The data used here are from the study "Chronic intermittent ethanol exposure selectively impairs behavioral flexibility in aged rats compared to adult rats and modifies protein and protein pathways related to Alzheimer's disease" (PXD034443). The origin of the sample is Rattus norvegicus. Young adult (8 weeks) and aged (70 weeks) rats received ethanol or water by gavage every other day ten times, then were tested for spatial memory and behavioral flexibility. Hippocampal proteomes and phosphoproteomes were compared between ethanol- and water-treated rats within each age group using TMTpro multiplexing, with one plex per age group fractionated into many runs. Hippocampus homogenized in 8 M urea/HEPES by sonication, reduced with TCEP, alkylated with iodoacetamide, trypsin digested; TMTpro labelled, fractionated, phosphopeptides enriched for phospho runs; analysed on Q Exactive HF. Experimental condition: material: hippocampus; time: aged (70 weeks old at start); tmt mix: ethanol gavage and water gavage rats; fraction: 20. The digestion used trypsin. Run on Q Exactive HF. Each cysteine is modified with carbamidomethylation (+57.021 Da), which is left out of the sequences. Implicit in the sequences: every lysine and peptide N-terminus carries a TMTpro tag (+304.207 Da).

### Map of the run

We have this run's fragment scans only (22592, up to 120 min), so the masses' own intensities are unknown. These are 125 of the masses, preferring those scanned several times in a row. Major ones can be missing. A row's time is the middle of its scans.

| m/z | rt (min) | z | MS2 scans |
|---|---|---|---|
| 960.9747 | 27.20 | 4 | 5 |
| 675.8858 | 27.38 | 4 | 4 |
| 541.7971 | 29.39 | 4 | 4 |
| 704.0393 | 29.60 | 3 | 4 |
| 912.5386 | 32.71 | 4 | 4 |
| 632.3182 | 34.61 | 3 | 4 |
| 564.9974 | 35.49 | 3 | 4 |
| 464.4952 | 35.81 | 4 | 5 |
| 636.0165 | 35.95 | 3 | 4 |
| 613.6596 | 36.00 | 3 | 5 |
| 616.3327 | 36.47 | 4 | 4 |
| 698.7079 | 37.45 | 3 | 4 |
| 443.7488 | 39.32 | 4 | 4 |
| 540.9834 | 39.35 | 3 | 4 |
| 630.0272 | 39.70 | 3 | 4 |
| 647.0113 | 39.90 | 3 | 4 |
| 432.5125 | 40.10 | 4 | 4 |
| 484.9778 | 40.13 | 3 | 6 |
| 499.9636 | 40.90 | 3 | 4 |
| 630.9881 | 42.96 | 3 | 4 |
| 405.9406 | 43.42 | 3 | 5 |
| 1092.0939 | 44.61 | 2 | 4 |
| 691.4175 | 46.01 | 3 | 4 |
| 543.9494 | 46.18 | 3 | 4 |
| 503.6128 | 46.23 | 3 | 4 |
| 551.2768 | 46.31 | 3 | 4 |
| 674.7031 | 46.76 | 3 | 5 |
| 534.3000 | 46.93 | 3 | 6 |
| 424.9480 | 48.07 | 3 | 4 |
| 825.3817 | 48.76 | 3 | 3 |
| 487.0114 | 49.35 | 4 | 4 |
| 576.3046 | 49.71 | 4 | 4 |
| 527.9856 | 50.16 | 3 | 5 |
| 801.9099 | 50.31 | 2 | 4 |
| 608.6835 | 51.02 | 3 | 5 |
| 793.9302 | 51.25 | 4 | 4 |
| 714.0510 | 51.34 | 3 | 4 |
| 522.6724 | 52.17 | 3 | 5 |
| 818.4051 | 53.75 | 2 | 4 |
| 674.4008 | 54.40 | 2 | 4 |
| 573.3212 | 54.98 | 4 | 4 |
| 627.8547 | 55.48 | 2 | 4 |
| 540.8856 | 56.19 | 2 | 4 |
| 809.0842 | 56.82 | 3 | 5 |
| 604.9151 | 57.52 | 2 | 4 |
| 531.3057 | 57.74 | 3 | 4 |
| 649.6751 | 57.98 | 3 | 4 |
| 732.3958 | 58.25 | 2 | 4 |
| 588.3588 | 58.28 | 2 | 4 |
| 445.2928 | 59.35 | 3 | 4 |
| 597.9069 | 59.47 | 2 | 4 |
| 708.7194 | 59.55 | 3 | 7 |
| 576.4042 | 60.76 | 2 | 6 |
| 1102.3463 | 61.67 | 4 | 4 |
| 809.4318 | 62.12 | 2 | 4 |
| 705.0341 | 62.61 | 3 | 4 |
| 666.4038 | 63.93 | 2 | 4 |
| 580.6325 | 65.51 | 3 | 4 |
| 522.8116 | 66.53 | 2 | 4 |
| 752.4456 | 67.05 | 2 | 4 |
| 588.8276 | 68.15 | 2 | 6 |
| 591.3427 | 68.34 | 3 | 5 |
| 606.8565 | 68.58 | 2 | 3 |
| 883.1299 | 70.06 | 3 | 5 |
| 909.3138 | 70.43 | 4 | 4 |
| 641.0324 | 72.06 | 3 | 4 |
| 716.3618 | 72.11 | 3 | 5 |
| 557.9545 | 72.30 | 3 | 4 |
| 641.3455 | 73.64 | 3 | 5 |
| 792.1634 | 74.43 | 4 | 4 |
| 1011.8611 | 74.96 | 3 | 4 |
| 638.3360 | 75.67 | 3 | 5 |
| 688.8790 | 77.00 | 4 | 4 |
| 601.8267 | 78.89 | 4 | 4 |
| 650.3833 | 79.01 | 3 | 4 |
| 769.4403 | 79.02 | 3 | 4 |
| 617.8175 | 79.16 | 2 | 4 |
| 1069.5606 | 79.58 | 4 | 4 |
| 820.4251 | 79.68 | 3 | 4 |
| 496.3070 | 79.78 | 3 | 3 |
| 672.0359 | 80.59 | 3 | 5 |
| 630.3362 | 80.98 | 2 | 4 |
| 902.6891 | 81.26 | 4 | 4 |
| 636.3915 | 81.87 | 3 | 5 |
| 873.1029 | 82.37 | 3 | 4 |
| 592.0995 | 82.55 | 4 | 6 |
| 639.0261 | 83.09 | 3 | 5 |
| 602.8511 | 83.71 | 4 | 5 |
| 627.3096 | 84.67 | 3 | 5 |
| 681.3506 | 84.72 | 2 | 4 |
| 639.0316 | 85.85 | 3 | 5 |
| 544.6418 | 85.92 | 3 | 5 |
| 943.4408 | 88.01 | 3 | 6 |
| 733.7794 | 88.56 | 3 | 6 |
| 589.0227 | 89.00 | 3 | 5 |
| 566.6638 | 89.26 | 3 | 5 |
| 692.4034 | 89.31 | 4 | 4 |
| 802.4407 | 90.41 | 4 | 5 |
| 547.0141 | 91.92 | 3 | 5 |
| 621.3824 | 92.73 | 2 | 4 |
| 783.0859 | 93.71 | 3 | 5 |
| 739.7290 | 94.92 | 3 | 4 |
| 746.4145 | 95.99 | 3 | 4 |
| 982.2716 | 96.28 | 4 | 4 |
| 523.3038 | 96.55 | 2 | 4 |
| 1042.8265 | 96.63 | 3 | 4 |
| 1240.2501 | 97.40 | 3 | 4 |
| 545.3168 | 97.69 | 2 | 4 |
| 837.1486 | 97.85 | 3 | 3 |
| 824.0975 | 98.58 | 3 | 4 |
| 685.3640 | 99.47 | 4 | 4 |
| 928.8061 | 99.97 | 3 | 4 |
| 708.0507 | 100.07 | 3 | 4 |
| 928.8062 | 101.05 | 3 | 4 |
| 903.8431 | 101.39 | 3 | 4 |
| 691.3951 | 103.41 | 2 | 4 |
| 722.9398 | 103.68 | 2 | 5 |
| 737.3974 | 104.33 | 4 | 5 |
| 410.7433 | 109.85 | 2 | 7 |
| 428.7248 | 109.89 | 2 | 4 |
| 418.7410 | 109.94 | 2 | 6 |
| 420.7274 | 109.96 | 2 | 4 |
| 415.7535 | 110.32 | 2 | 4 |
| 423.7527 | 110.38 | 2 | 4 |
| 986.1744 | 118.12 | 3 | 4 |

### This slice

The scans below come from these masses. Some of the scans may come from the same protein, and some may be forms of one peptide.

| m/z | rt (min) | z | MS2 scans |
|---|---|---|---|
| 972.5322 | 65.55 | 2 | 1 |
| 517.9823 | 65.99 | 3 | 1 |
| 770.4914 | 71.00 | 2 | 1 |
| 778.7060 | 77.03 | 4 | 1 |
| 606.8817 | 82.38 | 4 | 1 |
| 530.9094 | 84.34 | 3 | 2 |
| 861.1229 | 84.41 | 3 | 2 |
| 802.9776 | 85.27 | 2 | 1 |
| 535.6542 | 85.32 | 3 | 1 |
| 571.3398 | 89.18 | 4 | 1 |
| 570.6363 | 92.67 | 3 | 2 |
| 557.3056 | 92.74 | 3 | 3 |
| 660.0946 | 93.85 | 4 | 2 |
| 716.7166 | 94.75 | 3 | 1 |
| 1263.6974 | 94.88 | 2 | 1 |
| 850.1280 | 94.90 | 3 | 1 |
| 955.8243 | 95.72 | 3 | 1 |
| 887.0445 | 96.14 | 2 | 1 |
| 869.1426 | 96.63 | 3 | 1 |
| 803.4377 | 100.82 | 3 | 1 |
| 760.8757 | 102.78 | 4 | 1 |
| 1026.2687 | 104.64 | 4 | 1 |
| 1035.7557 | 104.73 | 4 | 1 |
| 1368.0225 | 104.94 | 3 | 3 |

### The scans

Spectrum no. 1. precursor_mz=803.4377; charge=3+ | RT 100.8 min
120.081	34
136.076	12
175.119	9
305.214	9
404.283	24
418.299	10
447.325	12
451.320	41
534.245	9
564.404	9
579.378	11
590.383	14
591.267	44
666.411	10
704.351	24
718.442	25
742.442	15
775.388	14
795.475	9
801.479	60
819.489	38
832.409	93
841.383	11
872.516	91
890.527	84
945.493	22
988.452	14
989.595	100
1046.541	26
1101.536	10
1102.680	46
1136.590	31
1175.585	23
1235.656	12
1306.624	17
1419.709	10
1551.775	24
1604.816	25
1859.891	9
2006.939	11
What each peak is:
- 175.119: y1
- 534.245: y4
- 591.267: y5
- 704.351: y6
- 775.388: y7
- 832.409: y8
- 945.493: y9
- 1046.541: y10
- 1175.585: y11
- 1306.624: y12
- 1419.709: y13
- 418.299: b1
- 590.383: b3
- 718.442: b4
- 819.489: b5
- 890.527: b6
- 989.595: b7
- 1102.680: b8
- 801.479: b5-H2O
- 872.516: b6-H2O
- 305.214: intact tag
Interpretation: ITAQTAVLMETLGALGAQCR [firm, 99%]
Protein: Adenosylhomocysteinase-like 2 (Ahcyl2, A0A8I6ABA9)

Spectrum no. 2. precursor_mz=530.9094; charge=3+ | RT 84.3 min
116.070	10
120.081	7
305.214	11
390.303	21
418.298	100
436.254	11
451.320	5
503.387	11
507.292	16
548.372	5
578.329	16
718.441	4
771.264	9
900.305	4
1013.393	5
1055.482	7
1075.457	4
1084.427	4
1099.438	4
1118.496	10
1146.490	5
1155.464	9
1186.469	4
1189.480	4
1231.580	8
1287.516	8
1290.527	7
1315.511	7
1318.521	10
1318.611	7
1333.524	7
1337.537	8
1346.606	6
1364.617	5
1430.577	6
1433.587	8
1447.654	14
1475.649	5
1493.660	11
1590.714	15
What each peak is:
- 116.070: y1
- 900.305: y7
- 1013.393: y8
- 1084.427: y9
- 1155.464: y10
- 436.254: b1
- 507.292: b2
- 578.329: b3
- 1146.490: b7
- 1346.606: b9
- 1475.649: b10
- 1118.496: a7
- 1318.611: a9
- 1447.654: a10
- 1590.714: parent
- 305.214: intact tag
Interpretation: MAALEQCLSEP and a calcium ion in place of two protons (+37.947 Da), position not fixed by the fragments [good, 90%]
Protein: Neurochondrin (Ncdn, O35095)

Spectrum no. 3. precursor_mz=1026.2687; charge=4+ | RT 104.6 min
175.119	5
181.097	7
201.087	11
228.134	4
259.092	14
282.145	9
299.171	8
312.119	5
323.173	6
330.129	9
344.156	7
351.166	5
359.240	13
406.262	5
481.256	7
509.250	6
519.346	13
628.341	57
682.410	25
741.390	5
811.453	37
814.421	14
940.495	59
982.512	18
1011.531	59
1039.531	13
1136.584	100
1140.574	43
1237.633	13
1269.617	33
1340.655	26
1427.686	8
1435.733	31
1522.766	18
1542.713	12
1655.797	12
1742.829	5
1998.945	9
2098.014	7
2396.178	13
What each peak is:
- 175.119: y1
- 359.240: y3
- 628.341: y6
- 814.421: y7
- 982.512: y9
- 1039.531: y10
- 1136.584: y11
- 1237.633: y12
- 1435.733: y14
- 1522.766: y15
- 406.262: b1
- 519.346: b2
- 682.410: b3
- 811.453: b4
- 940.495: b5
- 1011.531: b6
- 1140.574: b7
- 1269.617: b8
- 1340.655: b9
- 1427.686: b10
- 1542.713: b11
- 1655.797: b12
- 1742.829: b13
- 1998.945: b15
- 2098.014: b16
- 2396.178: b19
- 201.087: EA internal
- 228.134: QV internal
- 259.092: EE internal
- 299.171: QVA internal
- 312.119: EEA-H2O internal
- 323.173: PGPA internal
- 330.129: EEA internal
- 344.156: SQQ internal
- 509.250: PGPAW internal
Interpretation: TLYEEAEEASDISQQVANLAISPTTPGPAWPGDALR [firm, 99%]
Protein: Neurochondrin (Ncdn, O35095)

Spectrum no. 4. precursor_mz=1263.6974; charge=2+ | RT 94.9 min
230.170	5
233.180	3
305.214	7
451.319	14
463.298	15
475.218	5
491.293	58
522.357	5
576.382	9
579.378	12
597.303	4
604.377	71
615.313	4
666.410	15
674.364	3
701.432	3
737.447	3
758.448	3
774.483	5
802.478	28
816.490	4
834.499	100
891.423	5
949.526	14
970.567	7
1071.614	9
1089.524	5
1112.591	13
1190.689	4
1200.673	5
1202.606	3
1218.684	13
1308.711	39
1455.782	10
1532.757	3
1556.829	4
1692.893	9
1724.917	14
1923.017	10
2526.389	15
What each peak is:
- 451.319: y1
- 522.357: y2
- 579.378: y3
- 666.410: y4
- 737.447: y5
- 834.499: y6
- 949.526: y7
- 1112.591: y8
- 1308.711: y10
- 1455.782: y11
- 1556.829: y12
- 1724.917: y14
- 1923.017: y16
- 491.293: b1
- 604.377: b2
- 701.432: b3
- 802.478: b4
- 970.567: b6
- 1071.614: b7
- 1218.684: b8
- 1692.893: b12
- 816.490: y6-H2O
- 1200.673: b8-H2O
- 463.298: a1
- 576.382: a2
- 774.483: a4
- 1190.689: a8
- 2526.389: parent
- 475.218: PVYD internal
- 615.313: PTPATF internal
- 305.214: intact tag
Interpretation: WLPTPATFPVYDPASGAK [firm, 99%]
Protein: Succinate-semialdehyde dehydrogenase, mitochondrial (Aldh5a1, P51650)

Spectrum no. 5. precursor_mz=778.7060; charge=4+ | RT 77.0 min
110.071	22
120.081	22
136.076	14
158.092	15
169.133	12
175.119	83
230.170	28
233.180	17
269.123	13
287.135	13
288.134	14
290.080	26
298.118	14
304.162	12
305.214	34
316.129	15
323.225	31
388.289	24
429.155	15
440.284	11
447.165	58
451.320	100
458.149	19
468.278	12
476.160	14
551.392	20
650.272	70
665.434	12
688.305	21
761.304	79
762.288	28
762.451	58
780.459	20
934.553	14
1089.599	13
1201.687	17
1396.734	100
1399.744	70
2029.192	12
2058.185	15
What each peak is:
- 451.320: y1
- 1201.687: b4
- 136.076: imm(Y)
- 305.214: intact tag
Interpretation: KWYDLMIQNKDELAK [tentative, 45%]; alternatively FTRALSKPGTAAELRQSVSEVVR with an M+1 precursor [speculative, 10%]
Protein: Succinate-semialdehyde dehydrogenase, mitochondrial (Aldh5a1, P51650), if the peptide is right

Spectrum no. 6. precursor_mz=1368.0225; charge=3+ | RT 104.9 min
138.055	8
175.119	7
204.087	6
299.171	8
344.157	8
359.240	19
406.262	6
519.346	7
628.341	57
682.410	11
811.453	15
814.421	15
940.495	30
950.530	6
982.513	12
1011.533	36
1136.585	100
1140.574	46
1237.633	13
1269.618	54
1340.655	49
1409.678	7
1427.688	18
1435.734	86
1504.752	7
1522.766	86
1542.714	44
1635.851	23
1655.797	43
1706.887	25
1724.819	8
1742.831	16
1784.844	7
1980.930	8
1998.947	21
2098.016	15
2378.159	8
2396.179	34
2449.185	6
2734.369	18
Same neutral mass as scan 3, at another charge and at about the same time. Shared peaks include that scan's y3, y6, y7, y9, y11, y12, y14 and y15.
What each peak is:
- 175.119: y1
- 359.240: y3
- 628.341: y6
- 814.421: y7
- 982.513: y9
- 1136.585: y11
- 1237.633: y12
- 1435.734: y14
- 1522.766: y15
- 1635.851: y16
- 1706.887: y17
- 406.262: b1
- 519.346: b2
- 682.410: b3
- 811.453: b4
- 940.495: b5
- 1011.533: b6
- 1140.574: b7
- 1269.618: b8
- 1340.655: b9
- 1427.688: b10
- 1542.714: b11
- 1655.797: b12
- 1742.831: b13
- 1998.947: b15
- 2098.016: b16
- 2396.179: b19
- 1504.752: y15-H2O
- 1409.678: b10-H2O
- 1724.819: b13-H2O
- 1980.930: b15-H2O
- 2378.159: b19-H2O
- 299.171: QVA internal
- 344.157: SQQ internal
Interpretation: TLYEEAEEASDISQQVANLAISPTTPGPAWPGDALR [firm, 99%]
Protein: Neurochondrin (Ncdn, O35095)

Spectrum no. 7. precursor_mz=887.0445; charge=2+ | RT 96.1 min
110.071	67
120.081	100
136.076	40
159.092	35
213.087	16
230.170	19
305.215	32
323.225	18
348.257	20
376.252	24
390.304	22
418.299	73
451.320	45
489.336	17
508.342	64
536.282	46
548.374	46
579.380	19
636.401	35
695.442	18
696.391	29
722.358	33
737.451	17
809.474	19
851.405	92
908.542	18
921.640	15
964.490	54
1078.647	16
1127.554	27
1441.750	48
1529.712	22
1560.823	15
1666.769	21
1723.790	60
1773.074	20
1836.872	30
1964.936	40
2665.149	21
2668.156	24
What each peak is:
- 451.320: y1
- 548.374: y2
- 695.442: y3
- 418.299: b1
- 696.391: b3
- 809.474: b4
- 908.542: b5
- 1078.647: b7
- 390.304: a1
- 1773.074: parent
- 120.081: imm(F)
- 136.076: imm(Y)
- 305.215: intact tag
Interpretation: LYDIVAVFPK [firm, 99%]
Protein: Ribonuclease P/MRP subunit p30 (Rpp30, A0A8I6AG83)

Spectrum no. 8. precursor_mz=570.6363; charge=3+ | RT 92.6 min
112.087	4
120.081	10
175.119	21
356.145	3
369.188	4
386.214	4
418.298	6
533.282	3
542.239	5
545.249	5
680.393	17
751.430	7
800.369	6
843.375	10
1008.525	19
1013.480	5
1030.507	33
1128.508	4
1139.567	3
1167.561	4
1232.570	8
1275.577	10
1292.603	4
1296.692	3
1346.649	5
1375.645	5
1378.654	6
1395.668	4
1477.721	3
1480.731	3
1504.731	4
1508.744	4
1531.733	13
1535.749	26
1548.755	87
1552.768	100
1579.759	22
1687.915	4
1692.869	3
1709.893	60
What each peak is: nothing assigned
Interpretation: none found

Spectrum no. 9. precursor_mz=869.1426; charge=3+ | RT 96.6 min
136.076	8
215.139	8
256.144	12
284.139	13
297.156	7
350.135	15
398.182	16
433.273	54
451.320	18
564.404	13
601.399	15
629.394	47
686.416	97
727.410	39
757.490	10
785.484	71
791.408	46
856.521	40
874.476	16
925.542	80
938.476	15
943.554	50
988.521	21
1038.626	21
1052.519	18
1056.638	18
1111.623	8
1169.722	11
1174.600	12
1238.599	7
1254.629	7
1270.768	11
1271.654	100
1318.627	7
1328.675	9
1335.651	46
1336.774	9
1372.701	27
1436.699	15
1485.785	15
What each peak is:
- 791.408: y7
- 938.476: y8
- 1052.519: y9
- 1238.599: y10
- 1335.651: y11
- 1436.699: y12
- 433.273: b1
- 629.394: b3
- 686.416: b4
- 785.484: b5
- 856.521: b6
- 943.554: b7
- 1056.638: b8
- 1169.722: b9
- 1270.768: b10
- 727.410: y7-CH4SO
- 874.476: y8-CH4SO
- 988.521: y9-CH4SO
- 1174.600: y10-CH4SO
- 1271.654: y11-CH4SO
- 1318.627: y11-NH3
- 1372.701: y12-CH4SO
- 1485.785: y13-CH4SO
- 925.542: b7-H2O
- 1038.626: b8-H2O
- 601.399: a3
- 757.490: a5
- 215.139: IT internal
- 256.144: PW-CO internal
- 284.139: PW internal
- 398.182: PWN internal
Interpretation: QPVGVASIITPWNFPSAM(+15.99)ITR [firm, 99%]
Protein: Succinate-semialdehyde dehydrogenase, mitochondrial (Aldh5a1, P51650)

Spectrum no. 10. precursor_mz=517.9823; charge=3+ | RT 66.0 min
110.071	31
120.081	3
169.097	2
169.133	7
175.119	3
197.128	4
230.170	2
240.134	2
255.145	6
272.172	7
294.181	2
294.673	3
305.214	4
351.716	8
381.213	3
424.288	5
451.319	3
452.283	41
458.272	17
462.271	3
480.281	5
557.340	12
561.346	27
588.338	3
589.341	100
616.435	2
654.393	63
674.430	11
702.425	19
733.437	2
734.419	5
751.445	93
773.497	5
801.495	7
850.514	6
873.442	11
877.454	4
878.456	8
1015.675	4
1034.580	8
What each peak is:
- 175.119: y1
- 272.172: y2
- 458.272: y4
- 557.340: y5
- 654.393: y6
- 751.445: y7
- 850.514: y8
- 452.283: b1
- 589.341: b2
- 702.425: b3
- 351.716: b3++
- 801.495: b4
- 255.145: y2-NH3
- 733.437: y7-H2O
- 734.419: y7-NH3
- 424.288: a1
- 561.346: a2
- 674.430: a3
- 773.497: a4
- 169.133: VP-CO internal
- 197.128: VP internal
- 294.181: VPP internal
- 381.213: PPVS internal
- 480.281: PPVSV internal
- 110.071: imm(H)
- 120.081: imm(F)
- 305.214: intact tag
Interpretation: FHLVPPVSVPR [firm, 99%]
Protein: Membrane-associated phosphatidylinositol transfer protein 3 (Pitpnm3, M0RDK4)

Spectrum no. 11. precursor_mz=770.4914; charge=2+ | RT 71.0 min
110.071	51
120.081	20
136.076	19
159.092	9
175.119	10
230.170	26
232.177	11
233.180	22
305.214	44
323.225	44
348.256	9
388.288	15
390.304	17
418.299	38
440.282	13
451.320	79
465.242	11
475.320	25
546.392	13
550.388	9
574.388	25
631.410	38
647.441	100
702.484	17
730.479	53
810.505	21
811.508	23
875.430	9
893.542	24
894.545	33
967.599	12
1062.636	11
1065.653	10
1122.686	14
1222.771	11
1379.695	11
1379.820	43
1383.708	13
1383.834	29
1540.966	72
What each peak is:
- 451.320: y1
- 550.388: y2
- 647.441: y3
- 810.505: y4
- 1122.686: y8
- 418.299: b1
- 475.320: b2
- 574.388: b3
- 631.410: b4
- 730.479: b5
- 893.542: b6
- 390.304: a1
- 546.392: a3
- 702.484: a5
- 136.076: imm(Y)
- 305.214: intact tag
Interpretation: LGVGVYPVK [firm, 99%]
Protein: Membrane-associated phosphatidylinositol transfer protein 3 (Pitpnm3, M0RDK4)

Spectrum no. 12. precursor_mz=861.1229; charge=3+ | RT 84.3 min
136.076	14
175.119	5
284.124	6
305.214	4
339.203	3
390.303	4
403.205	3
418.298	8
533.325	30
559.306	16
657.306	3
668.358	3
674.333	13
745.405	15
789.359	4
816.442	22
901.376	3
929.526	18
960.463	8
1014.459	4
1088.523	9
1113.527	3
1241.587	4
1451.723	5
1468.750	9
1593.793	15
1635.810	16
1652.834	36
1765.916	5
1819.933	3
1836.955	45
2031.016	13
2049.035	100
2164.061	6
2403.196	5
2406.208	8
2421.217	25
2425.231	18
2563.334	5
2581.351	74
What each peak is:
- 175.119: y1
- 403.205: y3
- 559.306: y4
- 674.333: y5
- 789.359: y6
- 1468.750: y12
- 1652.834: y14
- 1765.916: y15
- 1836.955: y16
- 2049.035: y18
- 2164.061: y19
- 418.298: b1
- 533.325: b2
- 745.405: b4
- 816.442: b5
- 929.526: b6
- 657.306: y5-NH3
- 901.376: y7-NH3
- 1014.459: y8-NH3
- 1113.527: y9-NH3
- 1241.587: y10-NH3
- 1451.723: y12-NH3
- 1635.810: y14-NH3
- 1819.933: y16-NH3
- 2031.016: y18-H2O
- 390.303: a1
- 2581.351: parent
- 284.124: PDA internal
- 339.203: PIQ internal
- 305.214: intact tag
Interpretation: IDPDAIPSPIQVIEDDRNNR [tentative, 55%]; alternatively LDPDAIPSPIQVIEDDRNNR [tentative, 40%]
Protein: SEC24 homolog C, COPII coat complex component (Sec24c, A0A0G2K626)

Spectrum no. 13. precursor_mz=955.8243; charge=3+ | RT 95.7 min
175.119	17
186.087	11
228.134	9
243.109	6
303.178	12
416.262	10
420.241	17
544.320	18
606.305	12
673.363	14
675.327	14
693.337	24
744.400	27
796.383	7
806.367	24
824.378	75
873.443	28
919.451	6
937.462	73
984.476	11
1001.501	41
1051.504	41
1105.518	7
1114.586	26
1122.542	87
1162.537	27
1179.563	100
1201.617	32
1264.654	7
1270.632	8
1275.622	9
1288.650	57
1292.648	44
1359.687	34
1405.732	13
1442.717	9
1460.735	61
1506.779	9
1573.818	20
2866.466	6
What each peak is:
- 175.119: y1
- 303.178: y2
- 416.262: y3
- 544.320: y4
- 673.363: y5
- 744.400: y6
- 873.443: y7
- 1001.501: y8
- 1114.586: y9
- 1201.617: y10
- 1288.650: y11
- 1359.687: y12
- 1460.735: y13
- 1573.818: y14
- 420.241: b1
- 606.305: b3
- 693.337: b4
- 824.378: b5
- 937.462: b6
- 1051.504: b7
- 1122.542: b8
- 1179.563: b9
- 1292.648: b10
- 1405.732: b11
- 1506.779: b12
- 984.476: y8-NH3
- 1270.632: y11-H2O
- 1442.717: y13-H2O
- 675.327: b4-H2O
- 806.367: b5-H2O
- 919.451: b6-H2O
- 1105.518: b8-NH3
- 1162.537: b9-NH3
- 1275.622: b10-NH3
- 796.383: a5
- 1264.654: a10
- 186.087: NA internal
- 228.134: LN internal
- 243.109: NAG internal
Interpretation: N(+0.98)GESMLNAGLITASSLQEAEQLQR [firm, 99%]
Protein: Triple functional domain protein (Trio, F1M0Z1)

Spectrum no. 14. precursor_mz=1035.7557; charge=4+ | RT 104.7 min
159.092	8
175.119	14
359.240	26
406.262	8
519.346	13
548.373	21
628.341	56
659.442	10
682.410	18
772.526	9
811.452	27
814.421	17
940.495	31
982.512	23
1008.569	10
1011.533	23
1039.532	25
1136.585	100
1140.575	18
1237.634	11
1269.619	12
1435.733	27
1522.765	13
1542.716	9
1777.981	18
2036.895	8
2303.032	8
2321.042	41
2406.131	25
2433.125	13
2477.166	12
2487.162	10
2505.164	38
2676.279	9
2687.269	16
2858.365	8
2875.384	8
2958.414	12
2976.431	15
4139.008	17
Against scan 3, this peptide measures about 37.95 Da heavier. The peaks in common include scan 3's y6, y7, y9, y10, y11, y12, y14 and y15. Shifted by that mass: scan 3's b15 to 2036.895.
What each peak is:
- 175.119: y1
- 359.240: y3
- 628.341: y6
- 814.421: y7
- 982.512: y9
- 1039.532: y10
- 1136.585: y11
- 1237.634: y12
- 1435.733: y14
- 1522.765: y15
- 406.262: b1
- 519.346: b2
- 682.410: b3
- 811.452: b4
- 940.495: b5
- 1011.533: b6
- 1140.575: b7
- 1269.619: b8
- 2036.895: b15
- 2321.042: b18
- 2505.164: b20
- 2303.032: b18-H2O
- 2487.162: b20-H2O
- 2687.269: b22-H2O
- 2477.166: a20
- 159.092: imm(W)
Interpretation: TLYEEAEEASDISQQVANLAISPTTPGPAWPGDALR + a calcium ion in place of two protons (+37.947 Da) (site open) [good, 90%]
Protein: Neurochondrin (Ncdn, O35095)

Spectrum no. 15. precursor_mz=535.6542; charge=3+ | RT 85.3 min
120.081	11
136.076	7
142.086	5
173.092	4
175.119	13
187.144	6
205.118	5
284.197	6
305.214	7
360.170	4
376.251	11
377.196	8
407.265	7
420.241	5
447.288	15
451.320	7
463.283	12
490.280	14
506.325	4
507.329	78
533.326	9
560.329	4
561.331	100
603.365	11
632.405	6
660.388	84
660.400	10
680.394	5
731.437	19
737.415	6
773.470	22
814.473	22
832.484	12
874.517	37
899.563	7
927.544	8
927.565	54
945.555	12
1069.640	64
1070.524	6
What each peak is:
- 175.119: y1
- 377.196: y3
- 490.280: y4
- 603.365: y5
- 660.388: y6
- 773.470: y7
- 874.517: y8
- 376.251: b1
- 447.288: b2
- 561.331: b3
- 660.400: b4
- 731.437: b5
- 832.484: b6
- 360.170: y3-NH3
- 927.544: y9-H2O
- 814.473: b6-H2O
- 927.565: b7-H2O
- 632.405: a4
- 173.092: AT internal
- 284.197: LGL internal
- 305.214: intact tag
Interpretation: AANVATLGLLMAR [firm, 99%]
Protein: Neurochondrin (Ncdn, O35095)

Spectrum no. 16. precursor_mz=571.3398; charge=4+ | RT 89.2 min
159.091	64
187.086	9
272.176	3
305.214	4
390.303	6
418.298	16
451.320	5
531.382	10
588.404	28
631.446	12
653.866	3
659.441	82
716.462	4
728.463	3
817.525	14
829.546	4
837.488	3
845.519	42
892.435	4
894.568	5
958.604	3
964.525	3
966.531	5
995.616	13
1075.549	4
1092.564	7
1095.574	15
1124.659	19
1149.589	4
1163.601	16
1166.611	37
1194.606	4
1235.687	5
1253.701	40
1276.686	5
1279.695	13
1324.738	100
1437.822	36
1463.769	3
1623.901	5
What each peak is:
- 451.320: y1
- 894.568: y5
- 995.616: y6
- 1124.659: y7
- 1253.701: y8
- 1324.738: y9
- 1437.822: y10
- 1623.901: y11
- 418.298: b1
- 531.382: b2
- 588.404: b3
- 659.441: b4
- 845.519: b5
- 958.604: b6
- 1235.687: y8-H2O
- 653.866: y9-H2O++
- 390.303: a1
- 631.446: a4
- 817.525: a5
- 159.091: imm(W)
- 305.214: intact tag
Interpretation: ILGAWLAEETSSLRK [firm, 99%]
Protein: Neurochondrin (Ncdn, O35095)

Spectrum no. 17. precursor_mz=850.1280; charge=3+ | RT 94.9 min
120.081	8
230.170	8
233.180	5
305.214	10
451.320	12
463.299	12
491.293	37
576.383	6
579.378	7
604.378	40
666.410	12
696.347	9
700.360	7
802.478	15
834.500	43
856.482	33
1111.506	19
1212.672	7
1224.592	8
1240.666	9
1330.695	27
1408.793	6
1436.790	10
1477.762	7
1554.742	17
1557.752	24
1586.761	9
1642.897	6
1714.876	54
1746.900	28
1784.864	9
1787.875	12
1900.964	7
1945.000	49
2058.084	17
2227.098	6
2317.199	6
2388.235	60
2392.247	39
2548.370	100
Compared with scan 4, this peptide measures about 21.98 Da heavier. Shared peaks include scan 4's b1, b2, b4, y1, y3, y4 and y6. Shifted by that mass: scan 4's b12 to 1714.876, y10 to 1330.695, y11 to 1477.762, y14 to 1746.900, y16 to 1945.000.
What each peak is:
- 451.320: y1
- 579.378: y3
- 666.410: y4
- 834.500: y6
- 1330.695: y10
- 1477.762: y11
- 1746.900: y14
- 1945.000: y16
- 2058.084: y17
- 491.293: b1
- 604.378: b2
- 802.478: b4
- 1714.876: b12
- 463.299: a1
- 576.383: a2
- 2548.370: parent
- 120.081: imm(F)
- 305.214: intact tag
Interpretation: WLPTPATFPVYDPASGAK with a sodium ion in place of a proton (+21.982 Da); the site is not settled [good, 90%]
Protein: Succinate-semialdehyde dehydrogenase, mitochondrial (Aldh5a1, P51650)

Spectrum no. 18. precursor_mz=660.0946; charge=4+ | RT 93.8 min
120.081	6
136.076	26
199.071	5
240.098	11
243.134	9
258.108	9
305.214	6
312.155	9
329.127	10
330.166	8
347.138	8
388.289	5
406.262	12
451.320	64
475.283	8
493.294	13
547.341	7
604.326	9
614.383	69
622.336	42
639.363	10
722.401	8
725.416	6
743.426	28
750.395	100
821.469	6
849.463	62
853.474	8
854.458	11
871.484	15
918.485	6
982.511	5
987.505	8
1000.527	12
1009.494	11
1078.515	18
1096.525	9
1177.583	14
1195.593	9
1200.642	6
What each peak is:
- 451.320: y1
- 614.383: y2
- 743.426: y3
- 871.484: y4
- 1000.527: y5
- 1200.642: y7
- 406.262: b1
- 493.294: b2
- 622.336: b3
- 750.395: b4
- 849.463: b5
- 1009.494: b6
- 1096.525: b7
- 1195.593: b8
- 725.416: y3-H2O
- 853.474: y4-H2O
- 854.458: y4-NH3
- 982.511: y5-H2O
- 475.283: b2-H2O
- 604.326: b3-H2O
- 1078.515: b7-H2O
- 1177.583: b8-H2O
- 722.401: a4
- 821.469: a5
- 240.098: EQ-H2O internal
- 243.134: LE internal
- 258.108: EQ internal
- 312.155: LES-H2O internal
- 329.127: VCS-H2O internal
- 330.166: LES internal
- 347.138: VCS internal
- 136.076: imm(Y)
- 305.214: intact tag
Interpretation: TSEQVCSVLESLEQEYK [firm, 99%]
Protein: Triple functional domain protein (Trio, F1M0Z1)

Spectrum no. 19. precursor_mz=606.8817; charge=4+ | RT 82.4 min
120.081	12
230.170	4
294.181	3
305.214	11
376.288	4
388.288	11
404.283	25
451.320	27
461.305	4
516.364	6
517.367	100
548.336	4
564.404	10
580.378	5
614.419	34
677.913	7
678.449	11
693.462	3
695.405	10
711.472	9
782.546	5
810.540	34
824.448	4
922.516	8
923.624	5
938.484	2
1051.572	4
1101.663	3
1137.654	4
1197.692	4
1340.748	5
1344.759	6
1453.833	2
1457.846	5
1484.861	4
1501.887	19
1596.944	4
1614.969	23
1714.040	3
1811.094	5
What each peak is:
- 451.320: y1
- 564.404: y2
- 678.449: y3
- 922.516: y5
- 677.913: y6++
- 1501.887: y7
- 1614.969: y8
- 1714.040: y9
- 1811.094: y10
- 404.283: b1
- 517.367: b2
- 614.419: b3
- 711.472: b4
- 810.540: b5
- 923.624: b6
- 1484.861: y7-NH3
- 693.462: b4-H2O
- 376.288: a1
- 782.546: a5
- 294.181: PPV internal
- 548.336: KD internal
- 580.378: FK internal
- 695.405: FKD internal
- 824.448: FKDE internal
- 120.081: imm(F)
- 305.214: intact tag
Interpretation: VLPPVIFKDENLK [firm, 99%]
Protein: Mitochondrial ribosomal protein S22 (Mrps22, Q0D2L2)

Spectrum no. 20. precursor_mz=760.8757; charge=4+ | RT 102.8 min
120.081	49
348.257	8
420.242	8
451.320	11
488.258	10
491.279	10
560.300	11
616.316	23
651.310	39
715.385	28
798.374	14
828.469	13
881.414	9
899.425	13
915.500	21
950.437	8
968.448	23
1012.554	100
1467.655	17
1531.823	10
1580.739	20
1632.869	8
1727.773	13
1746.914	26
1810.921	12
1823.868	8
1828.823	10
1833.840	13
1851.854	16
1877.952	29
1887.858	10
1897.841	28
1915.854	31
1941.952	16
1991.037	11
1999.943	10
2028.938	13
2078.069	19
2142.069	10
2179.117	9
What each peak is: nothing assigned
Interpretation: unassigned

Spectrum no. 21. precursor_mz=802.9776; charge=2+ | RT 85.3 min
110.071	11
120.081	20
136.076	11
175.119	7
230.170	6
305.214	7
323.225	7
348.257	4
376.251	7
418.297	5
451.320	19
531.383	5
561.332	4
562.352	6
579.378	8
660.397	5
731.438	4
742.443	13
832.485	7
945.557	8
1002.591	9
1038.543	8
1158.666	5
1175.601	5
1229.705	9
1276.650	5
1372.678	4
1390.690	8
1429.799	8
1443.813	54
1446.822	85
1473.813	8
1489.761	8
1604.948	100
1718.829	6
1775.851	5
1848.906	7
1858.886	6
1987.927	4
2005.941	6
The same neutral mass as scan 15, at another charge and at about the same time. Recurring here: scan 15's b1, b3, b4, b5, b6 and y1.
What each peak is:
- 175.119: y1
- 1158.666: y11
- 1229.705: y12
- 376.251: b1
- 561.332: b3
- 660.397: b4
- 731.438: b5
- 832.485: b6
- 1002.591: b8
- 348.257: a1
- 1604.948: parent
- 305.214: intact tag
Interpretation: AANVATLGLLMAR [good, 90%]
Protein: Neurochondrin (Ncdn, O35095)

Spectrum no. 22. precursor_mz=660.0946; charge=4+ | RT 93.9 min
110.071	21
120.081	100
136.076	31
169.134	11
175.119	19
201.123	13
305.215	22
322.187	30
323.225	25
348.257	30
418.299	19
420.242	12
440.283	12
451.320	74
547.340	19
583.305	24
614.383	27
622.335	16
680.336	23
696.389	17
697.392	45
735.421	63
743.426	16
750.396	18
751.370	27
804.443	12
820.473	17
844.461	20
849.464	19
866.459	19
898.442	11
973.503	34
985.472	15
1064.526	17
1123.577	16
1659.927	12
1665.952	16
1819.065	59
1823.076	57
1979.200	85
Same precursor as scan 18 and at about the same time. The peaks in common include that scan's b3, b4, b5, y1, y2 and y3.
What each peak is:
- 451.320: y1
- 614.383: y2
- 743.426: y3
- 622.335: b3
- 750.396: b4
- 849.464: b5
- 1064.526: y15-NH3++
- 136.076: imm(Y)
- 305.215: intact tag
Interpretation: TSEQVCSVLESLEQEYK [good, 90%]
Protein: Triple functional domain protein (Trio, F1M0Z1)

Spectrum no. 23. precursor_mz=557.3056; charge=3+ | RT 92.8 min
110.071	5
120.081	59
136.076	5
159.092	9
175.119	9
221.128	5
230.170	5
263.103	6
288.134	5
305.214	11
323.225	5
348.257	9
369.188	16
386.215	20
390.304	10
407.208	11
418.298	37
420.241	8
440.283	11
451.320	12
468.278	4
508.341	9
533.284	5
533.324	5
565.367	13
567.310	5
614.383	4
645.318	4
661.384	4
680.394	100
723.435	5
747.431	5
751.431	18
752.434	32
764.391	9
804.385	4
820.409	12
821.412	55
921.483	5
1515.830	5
What each peak is:
- 175.119: y1
- 386.215: y3
- 533.284: y4
- 820.409: y7
- 418.298: b1
- 565.367: b2
- 680.394: b3
- 751.431: b4
- 369.188: y3-NH3
- 390.304: a1
- 723.435: a4
- 263.103: FD internal
- 288.134: GFT(-18.01) internal
- 120.081: imm(F)
- 305.214: intact tag
Interpretation: IFDAVGFT(-18.01)FPNR [good, 85%]
Protein: Neurochondrin (Ncdn, O35095)

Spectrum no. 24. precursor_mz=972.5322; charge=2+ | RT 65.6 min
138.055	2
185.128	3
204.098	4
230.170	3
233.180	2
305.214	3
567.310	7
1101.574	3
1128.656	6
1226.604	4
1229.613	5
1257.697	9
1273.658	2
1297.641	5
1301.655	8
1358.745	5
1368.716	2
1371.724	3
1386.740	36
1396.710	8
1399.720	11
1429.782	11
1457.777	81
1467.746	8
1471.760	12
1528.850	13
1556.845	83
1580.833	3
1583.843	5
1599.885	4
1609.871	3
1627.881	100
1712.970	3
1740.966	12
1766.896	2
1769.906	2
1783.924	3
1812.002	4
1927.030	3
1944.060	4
What each peak is:
- 204.098: y2
- 567.310: b2
- 1128.656: b4
- 1257.697: b5
- 1386.740: b6
- 1457.777: b7
- 1556.845: b8
- 1627.881: b9
- 1740.966: b10
- 1812.002: b11
- 1609.871: b9-H2O
- 1358.745: a6
- 1429.782: a7
- 1528.850: a8
- 1599.885: a9
- 1712.970: a10
- 1944.060: parent
- 185.128: AI internal
- 305.214: intact tag
Interpretation: FDKEEEAVAIAN [firm, 99%]
Protein: Succinate-semialdehyde dehydrogenase, mitochondrial (Aldh5a1, P51650)

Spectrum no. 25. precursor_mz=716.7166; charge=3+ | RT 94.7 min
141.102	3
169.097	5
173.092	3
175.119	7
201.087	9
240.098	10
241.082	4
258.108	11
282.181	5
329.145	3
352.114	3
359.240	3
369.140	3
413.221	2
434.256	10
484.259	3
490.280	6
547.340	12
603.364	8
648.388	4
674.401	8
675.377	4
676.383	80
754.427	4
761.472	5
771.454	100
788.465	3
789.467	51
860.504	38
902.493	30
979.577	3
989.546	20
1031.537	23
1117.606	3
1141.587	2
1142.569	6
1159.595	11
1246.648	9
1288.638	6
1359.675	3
What each peak is:
- 175.119: y1
- 359.240: y3
- 490.280: y4
- 603.364: y5
- 674.401: y6
- 771.454: y7
- 902.493: y8
- 1031.537: y9
- 1159.595: y10
- 1288.638: y11
- 1359.675: y12
- 434.256: b1
- 547.340: b2
- 676.383: b3
- 789.467: b4
- 860.504: b5
- 989.546: b6
- 1117.606: b7
- 1246.648: b8
- 754.427: y7-NH3
- 1141.587: y10-H2O
- 1142.569: y10-NH3
- 648.388: a3
- 761.472: a4
- 141.102: PA-CO internal
- 169.097: PA internal
- 173.092: AE-CO internal
- 201.087: AE internal
- 240.098: EQ-H2O internal
- 258.108: EQ internal
- 282.181: PAL internal
- 329.145: AEQ internal
- 413.221: MPAL internal
- 484.259: PALMA internal
Interpretation: EIEIAEQEMPALMALR [firm, 99%]
Protein: Adenosylhomocysteinase-like 2 (Ahcyl2, A0A8I6ABA9)

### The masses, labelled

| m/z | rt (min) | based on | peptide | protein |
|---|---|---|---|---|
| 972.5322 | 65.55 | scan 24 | FDKEEEAVAIAN | Aldh5a1 |
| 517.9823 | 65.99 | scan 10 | FHLVPPVSVPR | Pitpnm3 |
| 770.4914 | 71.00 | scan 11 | LGVGVYPVK | Pitpnm3 |
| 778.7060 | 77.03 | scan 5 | KWYDLMIQNKDELAK (only a guess) | Aldh5a1, if the peptide is right |
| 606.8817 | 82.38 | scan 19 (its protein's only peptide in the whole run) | VLPPVIFKDENLK | Mrps22 (rests on one peptide) |
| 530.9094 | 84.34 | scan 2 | MAALEQCLSEP + a calcium ion in place of two protons (+37.947 Da) (site open) | Ncdn |
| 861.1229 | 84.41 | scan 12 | IDPDAIPSPIQVIEDDRNNR (I or L uncertain) | Sec24c |
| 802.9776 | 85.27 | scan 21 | AANVATLGLLMAR | Ncdn |
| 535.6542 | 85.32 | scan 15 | AANVATLGLLMAR | Ncdn |
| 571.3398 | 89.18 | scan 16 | ILGAWLAEETSSLRK | Ncdn |
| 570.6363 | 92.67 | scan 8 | no label | - |
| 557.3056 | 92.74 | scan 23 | IFDAVGFT(-18.01)FPNR | Ncdn |
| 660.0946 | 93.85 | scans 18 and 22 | TSEQVCSVLESLEQEYK | Trio |
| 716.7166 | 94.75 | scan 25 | EIEIAEQEMPALMALR | Ahcyl2 |
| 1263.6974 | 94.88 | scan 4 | WLPTPATFPVYDPASGAK | Aldh5a1 |
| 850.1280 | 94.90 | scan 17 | WLPTPATFPVYDPASGAK with a sodium ion in place of a proton (+21.982 Da) (unlocalised) | Aldh5a1 |
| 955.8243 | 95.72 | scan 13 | N(+0.98)GESMLNAGLITASSLQEAEQLQR | Trio |
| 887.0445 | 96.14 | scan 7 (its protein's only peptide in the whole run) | LYDIVAVFPK | Rpp30 (rests on one peptide) |
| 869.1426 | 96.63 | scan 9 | QPVGVASIITPWNFPSAM(+15.99)ITR | Aldh5a1 |
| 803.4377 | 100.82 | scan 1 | ITAQTAVLMETLGALGAQCR | Ahcyl2 |
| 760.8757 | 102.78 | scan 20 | no label | - |
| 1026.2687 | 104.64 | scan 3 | TLYEEAEEASDISQQVANLAISPTTPGPAWPGDALR | Ncdn |
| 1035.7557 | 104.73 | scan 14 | TLYEEAEEASDISQQVANLAISPTTPGPAWPGDALR and a calcium ion in place of two protons (+37.947 Da), position not fixed by the fragments | Ncdn |
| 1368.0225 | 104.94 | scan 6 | TLYEEAEEASDISQQVANLAISPTTPGPAWPGDALR | Ncdn |

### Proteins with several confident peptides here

- Scans 1 and 25: 2 peptides of Adenosylhomocysteinase-like 2 (Ahcyl2, A0A8I6ABA9). These scans cover residues 238-253 and 273-292 of its 649 residues.
- Scans 2, 3, 6, 14, 15, 16, 21 and 23: 5 peptides of Neurochondrin (Ncdn, O35095). These scans cover residues 76-87, 398-412, 427-462, 566-578 and 719-729 of its 729 residues.
- Scans 4, 9, 17 and 24: 3 peptides of Succinate-semialdehyde dehydrogenase, mitochondrial (Aldh5a1, P51650). These scans cover residues 57-74, 181-201 and 437-448 of its 523 residues. Scan 5 may belong here too.
- Scans 10 and 11: 2 peptides of Membrane-associated phosphatidylinositol transfer protein 3 (Pitpnm3, M0RDK4). These scans cover residues 452-462 and 707-715 of its 974 residues.
- Scans 13, 18 and 22: 2 peptides of Triple functional domain protein (Trio, F1M0Z1). These scans cover residues 925-948 and 1019-1035 of its 3100 residues.